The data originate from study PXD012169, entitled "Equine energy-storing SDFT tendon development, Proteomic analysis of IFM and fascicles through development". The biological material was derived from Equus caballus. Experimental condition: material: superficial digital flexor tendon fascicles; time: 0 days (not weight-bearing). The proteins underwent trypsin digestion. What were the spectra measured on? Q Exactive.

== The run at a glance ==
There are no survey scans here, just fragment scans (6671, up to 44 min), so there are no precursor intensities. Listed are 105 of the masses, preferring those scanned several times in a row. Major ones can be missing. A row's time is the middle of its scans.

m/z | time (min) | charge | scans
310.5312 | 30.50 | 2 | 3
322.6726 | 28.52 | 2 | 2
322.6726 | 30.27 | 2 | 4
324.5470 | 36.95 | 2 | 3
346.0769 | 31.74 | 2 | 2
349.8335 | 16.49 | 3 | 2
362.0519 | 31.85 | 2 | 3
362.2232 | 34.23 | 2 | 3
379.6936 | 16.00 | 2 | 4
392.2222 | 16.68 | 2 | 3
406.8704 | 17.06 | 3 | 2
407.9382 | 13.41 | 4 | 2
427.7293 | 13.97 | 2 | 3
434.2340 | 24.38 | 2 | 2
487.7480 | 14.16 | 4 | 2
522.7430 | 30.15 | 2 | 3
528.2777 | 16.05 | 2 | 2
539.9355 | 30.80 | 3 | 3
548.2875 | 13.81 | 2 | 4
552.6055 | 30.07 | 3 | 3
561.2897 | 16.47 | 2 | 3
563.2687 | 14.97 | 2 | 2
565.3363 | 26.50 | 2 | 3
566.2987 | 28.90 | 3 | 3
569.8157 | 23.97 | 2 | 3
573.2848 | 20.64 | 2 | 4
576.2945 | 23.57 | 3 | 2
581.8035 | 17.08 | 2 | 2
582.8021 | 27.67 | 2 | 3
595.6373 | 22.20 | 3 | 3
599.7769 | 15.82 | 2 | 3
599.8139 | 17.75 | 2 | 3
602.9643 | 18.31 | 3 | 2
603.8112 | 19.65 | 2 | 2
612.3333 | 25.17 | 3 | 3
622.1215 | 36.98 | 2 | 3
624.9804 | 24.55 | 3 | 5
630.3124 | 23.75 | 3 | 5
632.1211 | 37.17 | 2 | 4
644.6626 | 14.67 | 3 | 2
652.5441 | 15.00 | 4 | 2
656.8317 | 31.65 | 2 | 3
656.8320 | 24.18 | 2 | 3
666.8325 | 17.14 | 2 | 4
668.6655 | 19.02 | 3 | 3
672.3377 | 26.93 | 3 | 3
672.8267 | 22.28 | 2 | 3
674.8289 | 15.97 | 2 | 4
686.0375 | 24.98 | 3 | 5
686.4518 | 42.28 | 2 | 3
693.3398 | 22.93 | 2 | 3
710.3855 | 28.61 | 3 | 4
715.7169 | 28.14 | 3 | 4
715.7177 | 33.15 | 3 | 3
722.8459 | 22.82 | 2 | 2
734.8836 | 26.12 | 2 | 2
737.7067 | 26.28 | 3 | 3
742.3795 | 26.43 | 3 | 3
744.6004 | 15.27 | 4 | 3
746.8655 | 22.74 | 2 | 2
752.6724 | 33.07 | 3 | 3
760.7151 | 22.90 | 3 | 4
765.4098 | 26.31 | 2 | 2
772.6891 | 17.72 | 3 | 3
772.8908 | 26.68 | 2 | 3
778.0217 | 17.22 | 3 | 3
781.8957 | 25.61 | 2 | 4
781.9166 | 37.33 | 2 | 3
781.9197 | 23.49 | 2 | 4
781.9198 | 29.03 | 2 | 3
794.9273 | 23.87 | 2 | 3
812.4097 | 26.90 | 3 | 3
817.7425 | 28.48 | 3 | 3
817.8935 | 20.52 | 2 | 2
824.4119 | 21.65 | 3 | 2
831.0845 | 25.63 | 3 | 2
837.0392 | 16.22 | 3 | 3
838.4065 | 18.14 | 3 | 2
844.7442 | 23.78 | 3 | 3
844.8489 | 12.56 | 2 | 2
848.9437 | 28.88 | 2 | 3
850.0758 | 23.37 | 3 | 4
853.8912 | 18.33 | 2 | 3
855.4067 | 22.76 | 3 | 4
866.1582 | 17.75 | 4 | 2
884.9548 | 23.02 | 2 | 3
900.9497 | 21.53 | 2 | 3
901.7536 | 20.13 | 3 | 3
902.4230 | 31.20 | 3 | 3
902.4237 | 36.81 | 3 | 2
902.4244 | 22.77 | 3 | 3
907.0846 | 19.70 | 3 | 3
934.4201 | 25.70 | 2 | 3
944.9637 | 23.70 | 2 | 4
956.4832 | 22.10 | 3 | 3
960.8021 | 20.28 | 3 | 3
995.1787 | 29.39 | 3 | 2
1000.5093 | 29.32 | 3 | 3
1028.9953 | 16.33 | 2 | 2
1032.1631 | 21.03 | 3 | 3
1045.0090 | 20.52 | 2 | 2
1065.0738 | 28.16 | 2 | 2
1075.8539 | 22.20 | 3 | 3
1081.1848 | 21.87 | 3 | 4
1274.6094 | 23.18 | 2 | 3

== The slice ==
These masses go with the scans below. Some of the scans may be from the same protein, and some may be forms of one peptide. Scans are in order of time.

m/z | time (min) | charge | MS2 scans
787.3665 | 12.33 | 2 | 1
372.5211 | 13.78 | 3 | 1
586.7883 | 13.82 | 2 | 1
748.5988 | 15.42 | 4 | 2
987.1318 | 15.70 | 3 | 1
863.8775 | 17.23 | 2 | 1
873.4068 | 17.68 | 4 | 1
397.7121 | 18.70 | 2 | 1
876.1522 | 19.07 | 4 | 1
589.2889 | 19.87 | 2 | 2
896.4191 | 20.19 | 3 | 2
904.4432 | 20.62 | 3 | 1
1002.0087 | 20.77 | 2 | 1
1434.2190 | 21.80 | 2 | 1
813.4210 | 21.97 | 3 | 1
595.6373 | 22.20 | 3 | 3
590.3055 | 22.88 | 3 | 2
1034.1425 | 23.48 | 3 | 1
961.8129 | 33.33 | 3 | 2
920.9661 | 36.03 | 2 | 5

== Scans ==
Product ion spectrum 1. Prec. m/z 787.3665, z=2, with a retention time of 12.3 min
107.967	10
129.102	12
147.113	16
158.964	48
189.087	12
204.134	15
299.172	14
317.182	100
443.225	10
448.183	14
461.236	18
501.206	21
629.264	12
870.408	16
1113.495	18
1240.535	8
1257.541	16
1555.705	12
Best match: GDRGDAGP[+15.9949]KGADGSP[+15.9949]GK 30%
Protein: Collagen type I alpha 1 chain (COL1A1, A0A9L0RB71), if the peptide is right
Assigned peaks:
317.18,y3
501.21,b5
1113.50,b12
461.24,y5
147.11,y1
870.41,b9
1257.54,b14
204.13,y2
299.17,y3-H2O
129.10,y1-H2O
629.26,b7
443.23,y5-H2O

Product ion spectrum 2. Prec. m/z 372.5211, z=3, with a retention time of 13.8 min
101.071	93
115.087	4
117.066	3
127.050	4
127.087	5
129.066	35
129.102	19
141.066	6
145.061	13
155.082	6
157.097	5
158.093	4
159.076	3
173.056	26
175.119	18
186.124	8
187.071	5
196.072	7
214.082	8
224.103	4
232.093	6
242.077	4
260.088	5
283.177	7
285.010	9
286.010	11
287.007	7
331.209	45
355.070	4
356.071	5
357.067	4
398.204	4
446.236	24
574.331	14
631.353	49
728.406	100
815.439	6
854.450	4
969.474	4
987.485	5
Best match: GADGSPGKDGVR 99%
Protein: Collagen type I alpha 1 chain (COL1A1, A0A9L0RB71)
Assigned peaks:
728.41,y7
101.07,a2
631.35,y6
331.21,y3
129.07,b2
173.06,DG internal
446.24,y4
129.10,GV-CO internal
175.12,y1
574.33,y5
145.06,GS internal
186.12,GK internal
283.18,PGK internal
155.08,PG internal
815.44,y8
187.07,AD internal
157.10,GV internal
987.49,y10
127.09,PG-CO internal
260.09,DGS internal
854.45,y9-H2O
242.08,DGS-H2O internal
158.09,y1-NH3
398.20,PGKD internal
127.05,GS-H2O internal
969.47,y10-H2O
117.07,GS-CO internal
159.08,AD-CO internal

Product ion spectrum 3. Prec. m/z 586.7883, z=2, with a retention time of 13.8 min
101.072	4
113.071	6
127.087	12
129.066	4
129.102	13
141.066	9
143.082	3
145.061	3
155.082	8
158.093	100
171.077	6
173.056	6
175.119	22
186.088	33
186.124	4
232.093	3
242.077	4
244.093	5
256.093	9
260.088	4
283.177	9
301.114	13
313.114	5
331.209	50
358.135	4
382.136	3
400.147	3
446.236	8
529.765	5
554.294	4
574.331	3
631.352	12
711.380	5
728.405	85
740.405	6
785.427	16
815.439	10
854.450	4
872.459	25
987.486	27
Compared with scan 2, this peptide measures about 57.02 Da heavier. Shared peaks include scan 2's y1, y3, y4, y5, y6, y7, y8 and y10. Moved by the same mass: that scan's b2 to 186.09.
Best match: [+57.0215]-GADGSPGKDGVR 90%
Protein: Collagen type I alpha 1 chain (COL1A1, A0A9L0RB71)
Assigned peaks:
158.09,a2
728.41,y7
331.21,y3
186.09,b2
987.49,y10
872.46,y9
175.12,y1
301.11,b3
631.35,y6
127.09,PG-CO internal
815.44,y8
283.18,PGK internal
446.24,y4
155.08,PG internal
173.06,DG internal
244.09,ADG internal
529.77,y11(2+)
711.38,y7-NH3
260.09,DGS internal
554.29,PGKDGV internal
186.12,GK internal
358.14,b4
854.45,y9-H2O
242.08,DGS-H2O internal
574.33,y5
145.06,GS internal

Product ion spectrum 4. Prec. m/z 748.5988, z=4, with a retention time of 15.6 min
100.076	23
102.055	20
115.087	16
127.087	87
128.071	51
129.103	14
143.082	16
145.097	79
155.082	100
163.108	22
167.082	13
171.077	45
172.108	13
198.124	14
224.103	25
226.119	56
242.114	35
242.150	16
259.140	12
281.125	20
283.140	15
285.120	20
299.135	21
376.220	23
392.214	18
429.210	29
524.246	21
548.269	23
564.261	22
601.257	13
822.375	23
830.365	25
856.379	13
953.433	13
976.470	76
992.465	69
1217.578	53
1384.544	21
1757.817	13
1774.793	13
Best match: none found

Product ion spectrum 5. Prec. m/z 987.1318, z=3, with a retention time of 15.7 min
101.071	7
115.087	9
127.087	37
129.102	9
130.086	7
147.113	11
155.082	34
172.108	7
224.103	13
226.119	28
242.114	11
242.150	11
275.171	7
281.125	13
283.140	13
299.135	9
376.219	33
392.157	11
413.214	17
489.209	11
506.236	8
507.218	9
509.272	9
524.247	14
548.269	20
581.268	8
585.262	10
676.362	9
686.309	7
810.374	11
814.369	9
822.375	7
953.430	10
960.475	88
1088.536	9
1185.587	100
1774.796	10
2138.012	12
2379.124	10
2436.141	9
Best match: GPSGPQGPSGPP[+15.9949]GP[+15.9949]KGNSGEPGAP[+15.9949]GNKGDTGAK 15%; or GPSGPQGPSGP[+15.9949]P[+15.9949]GPKGNSGEPGAP[+15.9949]GNKGDTGAK 15%
Protein: Collagen type I alpha 1 chain (COL1A1, A0A9L0RB71), if the peptide is right
Assigned peaks (first sequence):
1185.59,y13
960.48,y10
127.09,a2
155.08,b2
376.22,y4
226.12,PQ internal
548.27,y6
413.21,P[+15.9949]KGN internal
524.25,b6
281.13,b4-H2O
283.14,GPQ internal
224.10,b3-H2O
2138.01,y23
242.15,P[+15.9949]K internal
147.11,y1
242.11,b3
585.26,P[+15.9949]GNKGD internal
1774.80,b20
2379.12,y26
507.22,b6-NH3
299.14,b4
509.27,PP[+15.9949]GP[+15.9949]K internal
129.10,y1-H2O
676.36,y7
1088.54,y12
2436.14,y27
581.27,b7
506.24,b6-H2O
822.38,b10
275.17,y3
130.09,y1-NH3
101.07,Imm-Q

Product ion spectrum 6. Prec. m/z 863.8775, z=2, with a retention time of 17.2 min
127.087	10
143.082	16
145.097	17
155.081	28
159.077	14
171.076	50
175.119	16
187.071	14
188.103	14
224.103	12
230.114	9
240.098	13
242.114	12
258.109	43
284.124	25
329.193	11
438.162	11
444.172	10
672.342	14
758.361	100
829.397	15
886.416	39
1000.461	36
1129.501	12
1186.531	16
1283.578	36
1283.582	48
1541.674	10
Best match: GEP[+15.9949]GSPGENGAP[+15.9949]GQMGPR 65%; or GEP[+15.9949]GSPGENGAPGQM[+15.9949]GPR 5%
Protein: Collagen type I alpha 1 chain (COL1A1, A0A9L0RB71), if the peptide is right
Assigned peaks (first sequence):
758.36,y7
171.08,P[+15.9949]G internal
258.11,P[+15.9949]GS internal
886.42,y9
1000.46,y10
1283.58,y13
155.08,PG internal
284.12,PGE internal
175.12,y1
1186.53,y12
143.08,P[+15.9949]G-CO internal
829.40,y8
187.07,b2
159.08,a2
240.10,P[+15.9949]GS-H2O internal
1129.50,y11
224.10,GSP-H2O internal
242.11,GSP internal
329.19,y3
127.09,PG-CO internal
444.17,b5

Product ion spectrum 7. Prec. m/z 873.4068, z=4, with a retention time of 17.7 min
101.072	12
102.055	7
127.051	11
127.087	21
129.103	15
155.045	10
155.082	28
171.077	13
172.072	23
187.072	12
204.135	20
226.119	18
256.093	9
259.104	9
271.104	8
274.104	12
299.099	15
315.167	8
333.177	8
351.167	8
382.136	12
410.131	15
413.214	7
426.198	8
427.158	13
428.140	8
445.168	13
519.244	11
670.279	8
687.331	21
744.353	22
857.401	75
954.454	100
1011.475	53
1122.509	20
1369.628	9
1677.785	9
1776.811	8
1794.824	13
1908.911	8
Best match: GNSGEPGAP[+15.9949]GNKGDTGAKGEP[+15.9949]GP[+15.9949]TGIQGPP[+15.9949]GPAGEEGK 15%; or GNSGEP[+15.9949]GAP[+15.9949]GNKGDTGAKGEP[+15.9949]GPTGIQGPP[+15.9949]GPAGEEGK 15%
Protein: Collagen type I alpha 1 chain (COL1A1, A0A9L0RB71), if the peptide is right
Assigned peaks (first sequence):
954.45,y10
857.40,y9
1011.48,y11
155.08,PG internal
172.07,b2
744.35,y8
127.09,PG-CO internal
687.33,y7
204.14,y2
1122.51,y12-NH3
226.12,PGA internal
299.10,b4-NH3
129.10,y1-H2O
427.16,b5-H2O
171.08,P[+15.9949]G internal
445.17,b5
274.10,SGE internal
187.07,GE internal
101.07,Imm-Q
519.24,y5
155.05,b2-NH3
259.10,b3
256.09,SGE-H2O internal
333.18,y3
428.14,b5-NH3
670.28,b8
315.17,y3-H2O
102.06,Imm-E
413.21,P[+15.9949]GNK internal

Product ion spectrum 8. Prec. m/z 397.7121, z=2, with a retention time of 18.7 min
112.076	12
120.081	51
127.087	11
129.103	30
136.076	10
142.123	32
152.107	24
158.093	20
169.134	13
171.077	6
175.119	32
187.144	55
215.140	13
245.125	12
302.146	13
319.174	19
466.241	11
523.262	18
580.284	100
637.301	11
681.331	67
Best match: LTGGFGSR 99%
Assigned peaks:
580.28,y6
681.33,y7
187.14,a2
120.08,Imm-F
175.12,y1
158.09,y1-NH3
319.17,y3
523.26,y5
215.14,b2
302.15,y3-NH3
245.13,y2-NH3
466.24,y4

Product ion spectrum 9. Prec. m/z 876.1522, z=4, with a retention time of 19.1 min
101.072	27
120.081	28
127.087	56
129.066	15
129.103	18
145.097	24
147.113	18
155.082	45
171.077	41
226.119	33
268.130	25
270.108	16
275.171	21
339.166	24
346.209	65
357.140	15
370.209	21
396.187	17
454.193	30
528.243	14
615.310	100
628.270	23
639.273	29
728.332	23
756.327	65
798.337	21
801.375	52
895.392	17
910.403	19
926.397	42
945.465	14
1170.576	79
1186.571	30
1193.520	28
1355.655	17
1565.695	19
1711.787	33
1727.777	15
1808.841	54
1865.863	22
Best match: unknown

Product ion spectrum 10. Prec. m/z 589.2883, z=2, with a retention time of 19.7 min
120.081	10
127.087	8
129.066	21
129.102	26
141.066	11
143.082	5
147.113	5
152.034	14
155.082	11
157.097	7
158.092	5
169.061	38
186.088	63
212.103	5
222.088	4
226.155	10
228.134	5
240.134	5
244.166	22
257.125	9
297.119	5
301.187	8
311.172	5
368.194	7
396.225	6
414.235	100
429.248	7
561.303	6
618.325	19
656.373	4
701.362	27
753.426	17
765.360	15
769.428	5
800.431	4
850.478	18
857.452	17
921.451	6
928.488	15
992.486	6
Best match: GQAGVM[+15.9949]GFP[+15.9949]GPK 90%
Protein: Collagen type I alpha 1 chain (COL1A1, A0A9L0RB71)
Assigned peaks:
414.24,y4
186.09,b2
169.06,b2-NH3
701.36,y7-CH4SO
129.10,y1-H2O
244.17,y2
129.07,AG internal
618.33,y6
857.45,y9-CH4SO
765.36,y7
928.49,y10-CH4SO
155.08,GP internal
226.16,y2-H2O
120.08,Imm-F
257.13,b3
127.09,GP-CO internal
301.19,y3
157.10,GV internal
992.49,y10
396.23,y4-H2O
921.45,y9
561.30,y5
228.13,AGV internal
147.11,y1
158.09,a2
297.12,b4-NH3
800.43,y8-CH4SO

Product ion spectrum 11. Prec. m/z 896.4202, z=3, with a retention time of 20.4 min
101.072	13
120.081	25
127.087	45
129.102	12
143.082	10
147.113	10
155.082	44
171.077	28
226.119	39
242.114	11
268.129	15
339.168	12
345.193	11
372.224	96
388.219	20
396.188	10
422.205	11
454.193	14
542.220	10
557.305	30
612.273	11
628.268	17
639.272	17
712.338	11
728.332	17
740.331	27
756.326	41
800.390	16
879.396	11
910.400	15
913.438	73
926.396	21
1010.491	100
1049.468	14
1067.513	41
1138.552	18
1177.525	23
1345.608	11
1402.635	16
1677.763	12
Best match: GAP[+15.9949]GDRGEP[+15.9949]GPPGPAGFAGPP[+15.9949]GADGQPGAK 20%; or GAP[+15.9949]GDRGEPGPP[+15.9949]GPAGFAGPP[+15.9949]GADGQPGAK 15%
Protein: Collagen type I alpha 1 chain (COL1A1, A0A9L0RB71), if the peptide is right
Assigned peaks (first sequence):
1010.49,y11
372.22,y4
913.44,y10
127.09,GP-CO internal
155.08,GP internal
756.33,b8
1067.51,y12
226.12,QP internal
557.31,y6
171.08,P[+15.9949]G internal
120.08,Imm-F
1177.53,b13
926.40,b10
1138.55,y13
728.33,a8
628.27,P[+15.9949]GDRGE internal
1402.64,b16
800.39,y9
268.13,P[+15.9949]GP internal
454.19,PP[+15.9949]GAD internal
101.07,a2
1677.76,b19
129.10,y1-H2O
339.17,AGPP[+15.9949] internal
1345.61,b15
422.21,P[+15.9949]GPPG internal
879.40,b20-NH3(2+)
242.11,b3
143.08,P[+15.9949]G-CO internal
147.11,y1
542.22,P[+15.9949]GADGQ internal

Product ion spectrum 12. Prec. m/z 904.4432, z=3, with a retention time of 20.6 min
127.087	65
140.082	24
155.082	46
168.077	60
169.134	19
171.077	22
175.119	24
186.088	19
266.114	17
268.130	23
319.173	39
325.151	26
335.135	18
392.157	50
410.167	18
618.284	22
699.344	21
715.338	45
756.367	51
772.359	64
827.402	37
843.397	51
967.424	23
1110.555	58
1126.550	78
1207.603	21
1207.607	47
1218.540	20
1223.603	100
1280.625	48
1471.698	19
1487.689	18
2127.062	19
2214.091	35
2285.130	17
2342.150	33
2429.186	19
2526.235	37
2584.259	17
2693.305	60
Best match: QGPSGASGERGPPGPVGPP[+15.9949]GLAGPP[+15.9949]GESGR 65%
Protein: Collagen type I alpha 1 chain (COL1A1, A0A9L0RB71), if the peptide is right
Assigned peaks:
1223.60,y13
1126.55,y12
127.09,GP-CO internal
772.36,y8
168.08,b2-H2O
843.40,y9
1280.63,y14
155.08,GP internal
715.34,y7
319.17,y3
2526.24,y28
2214.09,y24
2342.15,y26
325.15,GPP[+15.9949]G internal
175.12,y1
967.42,b11-NH3
268.13,GPP[+15.9949] internal
171.08,P[+15.9949]G internal
618.28,y6
2429.19,y27
186.09,b2
2127.06,y23
1471.70,b17-NH3
410.17,b5-NH3
2285.13,y25
266.11,b3-NH3

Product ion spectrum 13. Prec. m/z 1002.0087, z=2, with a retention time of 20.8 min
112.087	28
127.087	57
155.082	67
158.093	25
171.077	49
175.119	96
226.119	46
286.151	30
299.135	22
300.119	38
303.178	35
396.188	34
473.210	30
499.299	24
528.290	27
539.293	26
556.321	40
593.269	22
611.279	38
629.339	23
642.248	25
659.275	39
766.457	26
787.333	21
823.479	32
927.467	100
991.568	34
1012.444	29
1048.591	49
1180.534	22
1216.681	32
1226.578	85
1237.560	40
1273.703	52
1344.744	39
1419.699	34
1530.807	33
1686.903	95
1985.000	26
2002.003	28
Best match: [+57.0215]-SGDRGEAGPAGPAGPIGPVGAR 75%
Protein: Collagen type I alpha 1 chain (COL1A1, A0A9L0RB71), if the peptide is right
Assigned peaks:
175.12,y1
1686.90,y19
155.08,GP internal
127.09,GP-CO internal
1273.70,y15
1048.59,y12
226.12,AGP internal
1237.56,b14
556.32,y6
1344.74,y16
659.28,b6
303.18,y3
991.57,y11
1530.81,y18
1216.68,y14
823.48,y9
286.15,y3-NH3
473.21,b4
1012.44,b11
112.09,Imm-R-NH3
766.46,y8
539.29,y6-NH3
642.25,b6-NH3
158.09,y1-NH3
499.30,y5
1180.53,b13
787.33,b8

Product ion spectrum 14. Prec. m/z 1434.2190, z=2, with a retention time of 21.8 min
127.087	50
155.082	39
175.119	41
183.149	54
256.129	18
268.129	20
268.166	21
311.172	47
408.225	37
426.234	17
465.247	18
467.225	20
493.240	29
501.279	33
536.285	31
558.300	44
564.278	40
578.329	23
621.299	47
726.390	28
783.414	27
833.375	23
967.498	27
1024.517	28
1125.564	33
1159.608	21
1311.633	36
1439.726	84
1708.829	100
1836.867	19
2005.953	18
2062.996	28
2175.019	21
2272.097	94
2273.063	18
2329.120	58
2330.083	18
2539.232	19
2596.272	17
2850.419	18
Best match: GLTGPIGPP[+15.9949]GPAGAPGDKGETGPSGPAGPTGAR 65%
Protein: Collagen type I alpha 1 chain (COL1A1, A0A9L0RB71), if the peptide is right
Assigned peaks:
1708.83,y19
2272.10,y26
1439.73,y16
2329.12,y27
127.09,GP-CO internal
311.17,b4-H2O
558.30,y6
175.12,y1
155.08,GP internal
408.23,b5-H2O
1311.63,y15
1125.56,y13
501.28,y5
493.24,PP[+15.9949]GPAG internal
1024.52,y12
726.39,y8
967.50,y11
783.41,y9
578.33,b7-H2O
1159.61,b14
2175.02,y25
268.17,GPI internal
268.13,GPP[+15.9949] internal
467.23,P[+15.9949]GPAGA internal
1836.87,y21
2539.23,y29
256.13,TGP internal
2596.27,y30
426.23,b5

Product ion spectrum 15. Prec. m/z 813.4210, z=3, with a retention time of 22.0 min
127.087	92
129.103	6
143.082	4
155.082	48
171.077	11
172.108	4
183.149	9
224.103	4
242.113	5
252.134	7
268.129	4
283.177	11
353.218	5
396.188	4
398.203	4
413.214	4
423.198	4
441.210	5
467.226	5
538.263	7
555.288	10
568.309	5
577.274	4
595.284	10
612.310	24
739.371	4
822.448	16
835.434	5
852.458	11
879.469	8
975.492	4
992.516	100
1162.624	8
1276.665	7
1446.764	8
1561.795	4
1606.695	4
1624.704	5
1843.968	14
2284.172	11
Best match: GPPGSAGAPGKDGLNGLP[+15.9949]GPIGPP[+15.9949]GP[+15.9949]R 60%; or GPPGSAGAPGKDGLNGLP[+15.9949]GPIGP[+15.9949]P[+15.9949]GPR 15%
Protein: Collagen type I alpha 1 chain (COL1A1, A0A9L0RB71), if the peptide is right
Assigned peaks (first sequence):
992.52,y10
127.09,a2
155.08,b2
612.31,y6
822.45,y8
1843.97,y19
171.08,P[+15.9949]G internal
283.18,PGK internal
2284.17,y25
555.29,y5
595.28,b8
1162.62,y12
1446.76,y15
879.47,y9
252.13,b3
538.26,y5-NH3
1276.67,y13
568.31,PGKDGL internal
441.21,y4-NH3
467.23,b6
242.11,PGS internal
268.13,P[+15.9949]GP internal
577.27,b8-H2O
975.49,y10-NH3
143.08,P[+15.9949]G-CO internal
224.10,PGS-H2O internal
396.19,b5
398.20,PGKD internal
1561.80,y16

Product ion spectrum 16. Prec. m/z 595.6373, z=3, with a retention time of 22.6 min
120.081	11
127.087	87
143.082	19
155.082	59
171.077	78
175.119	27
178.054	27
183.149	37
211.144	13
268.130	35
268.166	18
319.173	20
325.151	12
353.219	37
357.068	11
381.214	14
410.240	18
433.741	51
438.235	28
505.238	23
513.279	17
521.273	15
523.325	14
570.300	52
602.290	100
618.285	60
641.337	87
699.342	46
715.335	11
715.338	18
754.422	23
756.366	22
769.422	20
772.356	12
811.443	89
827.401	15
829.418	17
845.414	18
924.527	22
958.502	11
Best match: GPP[+15.9949]GPVGPP[+15.9949]GLAGPPGESGR 65%
Protein: Collagen type I alpha 1 chain (COL1A1, A0A9L0RB71), if the peptide is right
Assigned peaks:
602.29,y6
127.09,a2
155.08,b2
699.34,y7
268.13,b3
175.12,y1
505.24,y5
756.37,y8
319.17,y3
845.41,b10
827.40,y9
521.27,b6
381.21,PP[+15.9949]GL internal
325.15,b4
958.50,b11

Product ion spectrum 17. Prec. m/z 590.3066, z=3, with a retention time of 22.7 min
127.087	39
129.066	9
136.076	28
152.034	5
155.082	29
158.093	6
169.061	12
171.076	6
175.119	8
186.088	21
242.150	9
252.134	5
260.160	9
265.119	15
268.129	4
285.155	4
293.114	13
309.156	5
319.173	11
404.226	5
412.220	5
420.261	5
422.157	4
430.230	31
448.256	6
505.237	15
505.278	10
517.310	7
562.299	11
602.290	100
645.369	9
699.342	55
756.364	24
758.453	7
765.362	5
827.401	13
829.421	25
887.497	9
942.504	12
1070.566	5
Best match: GPPGPVGPP[+15.9949]GLAGPPGESGR 70%
Protein: Collagen type I alpha 1 chain (COL1A1, A0A9L0RB71), if the peptide is right
Assigned peaks:
602.29,y6
699.34,y7
127.09,a2
155.08,b2
829.42,b10
756.36,y8
505.24,y5
827.40,y9
942.50,b11
319.17,y3
562.30,b7
505.28,b6
242.15,GLA internal
129.07,AG internal
175.12,y1
448.26,PPGPV internal
158.09,y1-NH3
171.08,P[+15.9949]G internal
1070.57,b13
412.22,P[+15.9949]GLAG internal
252.13,b3
309.16,b4
268.13,GPP[+15.9949] internal

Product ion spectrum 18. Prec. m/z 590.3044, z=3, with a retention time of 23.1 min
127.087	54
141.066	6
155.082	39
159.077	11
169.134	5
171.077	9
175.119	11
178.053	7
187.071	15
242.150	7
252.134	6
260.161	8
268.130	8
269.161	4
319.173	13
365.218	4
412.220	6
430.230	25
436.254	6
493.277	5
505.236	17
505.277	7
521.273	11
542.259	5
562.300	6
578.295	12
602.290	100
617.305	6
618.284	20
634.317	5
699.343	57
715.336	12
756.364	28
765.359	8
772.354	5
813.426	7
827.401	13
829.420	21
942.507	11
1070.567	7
Best match: GPP[+15.9949]GPVGPPGLAGPPGESGR 35%; or GPPGPVGPP[+15.9949]GLAGPPGESGR 30%
Protein: Collagen type I alpha 1 chain (COL1A1, A0A9L0RB71), if the peptide is right
Assigned peaks (first sequence):
602.29,y6
699.34,y7
127.09,a2
155.08,b2
756.36,y8
829.42,b10
505.24,y5
187.07,GE internal
827.40,y9
319.17,y3
578.30,b7
942.51,b11
159.08,GE-CO internal
175.12,y1
521.27,b6
171.08,P[+15.9949]G internal
268.13,b3
1070.57,b13
505.28,PVGPPG internal
242.15,GLA internal
436.25,PPGLA internal
252.13,GPP internal
493.28,a6
365.22,PPGL internal

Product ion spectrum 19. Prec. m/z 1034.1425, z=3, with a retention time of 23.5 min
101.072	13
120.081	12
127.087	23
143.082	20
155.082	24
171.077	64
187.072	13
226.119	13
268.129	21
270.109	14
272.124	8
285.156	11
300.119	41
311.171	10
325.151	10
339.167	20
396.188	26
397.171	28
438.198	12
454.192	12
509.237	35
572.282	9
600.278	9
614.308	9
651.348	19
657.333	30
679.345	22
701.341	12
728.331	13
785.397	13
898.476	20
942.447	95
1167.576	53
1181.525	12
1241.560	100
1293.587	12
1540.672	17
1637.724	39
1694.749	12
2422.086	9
Best match: GLP[+15.9949]GPP[+15.9949]GAP[+15.9949]GPQGFQGPP[+15.9949]GEP[+15.9949]GEP[+15.9949]GASGPMGPR 30%
Protein: Collagen type I alpha 1 chain (COL1A1, A0A9L0RB71), if the peptide is right
Assigned peaks:
1241.56,y13
942.45,y10
300.12,P[+15.9949]GE internal
1637.72,y17
509.24,P[+15.9949]GPP[+15.9949]GA internal
397.17,PP[+15.9949]GE internal
396.19,P[+15.9949]GPQ internal
679.35,b8
268.13,P[+15.9949]GP internal
339.17,PP[+15.9949]GA internal
651.35,a8
1540.67,y16
101.07,Imm-Q
120.08,Imm-F
701.34,y7
1694.75,y18
438.20,P[+15.9949]GPP[+15.9949]G internal
325.15,GPP[+15.9949]G internal
2422.09,y25
614.31,y6
600.28,P[+15.9949]GPQGF internal

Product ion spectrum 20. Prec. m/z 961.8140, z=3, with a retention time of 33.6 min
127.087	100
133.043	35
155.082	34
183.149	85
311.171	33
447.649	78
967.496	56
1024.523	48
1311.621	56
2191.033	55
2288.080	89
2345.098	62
Best match: GLTGPIGPP[+15.9949]GPAGAP[+15.9949]GDKGETGPSGPAGPTGAR 30%
Protein: Collagen type I alpha 1 chain (COL1A1, A0A9L0RB71), if the peptide is right
Assigned peaks:
127.09,GP-CO internal
2288.08,y26
2345.10,y27
1311.62,y15
967.50,y11
2191.03,y25
1024.52,y12
155.08,GP internal
311.17,b4-H2O

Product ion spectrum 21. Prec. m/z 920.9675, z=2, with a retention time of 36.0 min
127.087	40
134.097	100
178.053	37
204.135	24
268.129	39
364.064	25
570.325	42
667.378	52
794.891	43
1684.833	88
Best match: VGPP[+15.9949]GPSGNAGPP[+15.9949]GPP[+15.9949]GPVGK 25%
Protein: Collagen type I alpha 1 chain (COL1A1, A0A9L0RB71), if the peptide is right
Assigned peaks:
1684.83,y19
667.38,y7
570.33,y6
268.13,GPP[+15.9949] internal
204.14,y2

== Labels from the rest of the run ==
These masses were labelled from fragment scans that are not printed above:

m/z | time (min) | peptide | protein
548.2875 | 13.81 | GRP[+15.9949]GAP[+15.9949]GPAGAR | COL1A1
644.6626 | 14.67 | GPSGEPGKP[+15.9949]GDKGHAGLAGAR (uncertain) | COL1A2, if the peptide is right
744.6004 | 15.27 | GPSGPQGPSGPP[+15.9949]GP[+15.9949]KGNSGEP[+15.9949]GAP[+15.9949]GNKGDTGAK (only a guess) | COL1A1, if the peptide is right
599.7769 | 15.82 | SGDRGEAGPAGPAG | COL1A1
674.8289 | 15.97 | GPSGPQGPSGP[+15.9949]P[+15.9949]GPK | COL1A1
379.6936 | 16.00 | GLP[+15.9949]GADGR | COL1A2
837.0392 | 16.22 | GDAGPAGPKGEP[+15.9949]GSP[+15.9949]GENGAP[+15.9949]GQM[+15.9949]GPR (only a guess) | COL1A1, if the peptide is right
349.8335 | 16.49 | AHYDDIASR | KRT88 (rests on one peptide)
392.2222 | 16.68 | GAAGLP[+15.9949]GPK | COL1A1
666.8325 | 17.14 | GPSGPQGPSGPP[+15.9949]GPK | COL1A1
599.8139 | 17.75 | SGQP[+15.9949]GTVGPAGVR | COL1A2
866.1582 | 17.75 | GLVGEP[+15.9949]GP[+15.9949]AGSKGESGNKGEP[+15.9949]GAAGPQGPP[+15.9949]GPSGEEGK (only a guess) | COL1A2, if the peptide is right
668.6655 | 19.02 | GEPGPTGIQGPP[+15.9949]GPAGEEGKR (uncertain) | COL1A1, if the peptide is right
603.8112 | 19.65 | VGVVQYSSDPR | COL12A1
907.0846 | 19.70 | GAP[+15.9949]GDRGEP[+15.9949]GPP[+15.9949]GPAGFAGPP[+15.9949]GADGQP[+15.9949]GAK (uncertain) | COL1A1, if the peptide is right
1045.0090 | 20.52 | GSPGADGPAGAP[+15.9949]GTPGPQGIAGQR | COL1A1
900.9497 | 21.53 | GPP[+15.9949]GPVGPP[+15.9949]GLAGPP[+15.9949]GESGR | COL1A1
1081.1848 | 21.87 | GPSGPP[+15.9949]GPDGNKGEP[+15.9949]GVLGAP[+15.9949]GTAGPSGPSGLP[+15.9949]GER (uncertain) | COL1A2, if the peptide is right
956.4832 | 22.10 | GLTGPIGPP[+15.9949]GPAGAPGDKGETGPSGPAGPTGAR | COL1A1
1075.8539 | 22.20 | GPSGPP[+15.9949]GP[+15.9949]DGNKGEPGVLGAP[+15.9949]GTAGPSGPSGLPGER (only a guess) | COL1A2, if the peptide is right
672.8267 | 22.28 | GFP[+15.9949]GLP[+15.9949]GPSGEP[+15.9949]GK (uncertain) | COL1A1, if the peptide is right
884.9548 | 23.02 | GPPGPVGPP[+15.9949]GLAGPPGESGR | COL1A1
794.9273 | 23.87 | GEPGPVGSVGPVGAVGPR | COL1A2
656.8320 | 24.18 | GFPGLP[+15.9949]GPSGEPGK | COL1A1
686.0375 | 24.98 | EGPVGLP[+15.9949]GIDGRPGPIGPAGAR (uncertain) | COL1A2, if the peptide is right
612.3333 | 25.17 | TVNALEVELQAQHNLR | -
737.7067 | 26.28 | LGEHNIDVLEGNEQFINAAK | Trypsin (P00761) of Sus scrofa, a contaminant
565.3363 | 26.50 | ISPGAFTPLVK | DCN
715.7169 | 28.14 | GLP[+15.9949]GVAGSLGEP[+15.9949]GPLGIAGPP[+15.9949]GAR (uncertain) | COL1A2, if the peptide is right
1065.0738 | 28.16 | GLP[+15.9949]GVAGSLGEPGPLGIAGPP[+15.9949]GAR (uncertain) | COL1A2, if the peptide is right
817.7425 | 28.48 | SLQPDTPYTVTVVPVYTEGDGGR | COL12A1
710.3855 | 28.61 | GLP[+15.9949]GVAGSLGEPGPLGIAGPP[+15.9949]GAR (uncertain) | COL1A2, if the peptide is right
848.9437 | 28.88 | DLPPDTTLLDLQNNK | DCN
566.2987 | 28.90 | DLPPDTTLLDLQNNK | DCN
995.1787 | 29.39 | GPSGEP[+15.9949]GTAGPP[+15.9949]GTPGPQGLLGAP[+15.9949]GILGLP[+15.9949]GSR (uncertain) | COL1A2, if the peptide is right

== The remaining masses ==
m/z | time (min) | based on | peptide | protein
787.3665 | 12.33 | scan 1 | GDRGDAGP[+15.9949]KGADGSP[+15.9949]GK (only a guess) | COL1A1, if the peptide is right
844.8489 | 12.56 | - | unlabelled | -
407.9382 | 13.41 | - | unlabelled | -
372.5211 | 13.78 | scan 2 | GADGSPGKDGVR | COL1A1
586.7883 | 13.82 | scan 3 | [+57.0215]-GADGSPGKDGVR | COL1A1
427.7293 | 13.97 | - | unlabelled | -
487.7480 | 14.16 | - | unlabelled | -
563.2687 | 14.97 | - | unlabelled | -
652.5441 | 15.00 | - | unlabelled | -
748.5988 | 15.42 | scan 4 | unlabelled | -
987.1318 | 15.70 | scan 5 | GPSGPQGPSGPP[+15.9949]GP[+15.9949]KGNSGEPGAP[+15.9949]GNKGDTGAK (only a guess) | COL1A1, if the peptide is right
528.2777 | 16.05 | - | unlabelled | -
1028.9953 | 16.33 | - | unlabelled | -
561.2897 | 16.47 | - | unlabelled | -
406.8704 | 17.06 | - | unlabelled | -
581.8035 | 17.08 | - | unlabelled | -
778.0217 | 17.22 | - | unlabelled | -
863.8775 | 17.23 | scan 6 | GEP[+15.9949]GSPGENGAP[+15.9949]GQMGPR (uncertain) | COL1A1, if the peptide is right
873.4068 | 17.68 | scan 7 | GNSGEPGAP[+15.9949]GNKGDTGAKGEP[+15.9949]GP[+15.9949]TGIQGPP[+15.9949]GPAGEEGK (only a guess) | COL1A1, if the peptide is right
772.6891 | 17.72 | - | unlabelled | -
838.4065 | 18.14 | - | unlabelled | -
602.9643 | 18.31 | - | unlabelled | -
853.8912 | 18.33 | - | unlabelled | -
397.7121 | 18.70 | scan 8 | LTGGFGSR | -
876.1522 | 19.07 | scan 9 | unlabelled | -
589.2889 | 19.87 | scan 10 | GQAGVM[+15.9949]GFP[+15.9949]GPK | COL1A1
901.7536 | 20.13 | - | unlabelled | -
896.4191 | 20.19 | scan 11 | GAP[+15.9949]GDRGEP[+15.9949]GPPGPAGFAGPP[+15.9949]GADGQPGAK (only a guess) | COL1A1, if the peptide is right
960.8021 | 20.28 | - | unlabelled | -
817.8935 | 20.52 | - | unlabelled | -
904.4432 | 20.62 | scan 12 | QGPSGASGERGPPGPVGPP[+15.9949]GLAGPP[+15.9949]GESGR (uncertain) | COL1A1, if the peptide is right
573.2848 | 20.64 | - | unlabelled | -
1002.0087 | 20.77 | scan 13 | [+57.0215]-SGDRGEAGPAGPAGPIGPVGAR (uncertain) | COL1A1, if the peptide is right
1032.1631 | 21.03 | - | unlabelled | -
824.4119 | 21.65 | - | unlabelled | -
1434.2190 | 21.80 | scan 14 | GLTGPIGPP[+15.9949]GPAGAPGDKGETGPSGPAGPTGAR (uncertain) | COL1A1, if the peptide is right
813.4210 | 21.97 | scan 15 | GPPGSAGAPGKDGLNGLP[+15.9949]GPIGPP[+15.9949]GP[+15.9949]R (uncertain) | COL1A1, if the peptide is right
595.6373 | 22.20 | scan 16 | GPP[+15.9949]GPVGPP[+15.9949]GLAGPPGESGR (uncertain) | COL1A1, if the peptide is right
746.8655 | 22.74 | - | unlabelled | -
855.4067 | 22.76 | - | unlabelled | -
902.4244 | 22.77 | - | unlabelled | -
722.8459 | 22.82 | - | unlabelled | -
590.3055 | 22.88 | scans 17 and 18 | GPPGPVGPP[+15.9949]GLAGPPGESGR (uncertain) | COL1A1, if the peptide is right
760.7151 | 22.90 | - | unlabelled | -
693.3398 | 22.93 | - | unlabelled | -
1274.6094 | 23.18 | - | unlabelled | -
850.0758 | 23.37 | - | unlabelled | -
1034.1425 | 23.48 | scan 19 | GLP[+15.9949]GPP[+15.9949]GAP[+15.9949]GPQGFQGPP[+15.9949]GEP[+15.9949]GEP[+15.9949]GASGPMGPR (only a guess) | COL1A1, if the peptide is right
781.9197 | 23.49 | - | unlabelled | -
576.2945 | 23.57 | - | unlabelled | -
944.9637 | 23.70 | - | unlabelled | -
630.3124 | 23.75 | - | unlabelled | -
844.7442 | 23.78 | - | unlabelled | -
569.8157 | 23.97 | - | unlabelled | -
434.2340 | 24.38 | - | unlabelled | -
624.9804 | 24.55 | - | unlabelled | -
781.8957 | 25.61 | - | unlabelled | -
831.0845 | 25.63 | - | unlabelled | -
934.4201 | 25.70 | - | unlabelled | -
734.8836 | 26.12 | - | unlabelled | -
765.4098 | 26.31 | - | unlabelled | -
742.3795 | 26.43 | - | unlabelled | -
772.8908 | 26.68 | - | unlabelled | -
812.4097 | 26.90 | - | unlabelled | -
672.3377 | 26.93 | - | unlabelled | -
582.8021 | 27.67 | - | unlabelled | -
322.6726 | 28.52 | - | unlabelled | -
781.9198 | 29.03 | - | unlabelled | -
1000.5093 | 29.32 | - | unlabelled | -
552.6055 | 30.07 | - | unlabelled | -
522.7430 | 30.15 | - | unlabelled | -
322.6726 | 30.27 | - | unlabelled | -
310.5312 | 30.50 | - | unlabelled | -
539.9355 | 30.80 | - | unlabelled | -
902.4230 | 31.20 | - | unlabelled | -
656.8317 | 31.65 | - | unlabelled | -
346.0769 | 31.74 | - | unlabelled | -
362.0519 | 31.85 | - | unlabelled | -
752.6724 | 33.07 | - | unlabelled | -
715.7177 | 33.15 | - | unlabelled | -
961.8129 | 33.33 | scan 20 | GLTGPIGPP[+15.9949]GPAGAP[+15.9949]GDKGETGPSGPAGPTGAR (only a guess) | COL1A1, if the peptide is right
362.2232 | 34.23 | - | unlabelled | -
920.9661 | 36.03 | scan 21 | VGPP[+15.9949]GPSGNAGPP[+15.9949]GPP[+15.9949]GPVGK (only a guess) | COL1A1, if the peptide is right
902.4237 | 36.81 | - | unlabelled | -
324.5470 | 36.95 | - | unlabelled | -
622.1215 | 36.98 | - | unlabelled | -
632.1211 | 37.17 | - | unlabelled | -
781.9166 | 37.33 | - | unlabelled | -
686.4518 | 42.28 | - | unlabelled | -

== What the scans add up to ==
- Scans 2, 3 and 10: 2 peptides of Collagen type I alpha 1 chain (COL1A1, A0A9L0RB71). These scans cover residues 566-577 and 743-754 of its 1455 residues. Scans 1, 5, 6, 7, 11, 12, 13, 14, 15, 16, 17, 18, 19, 20 and 21 may belong here too.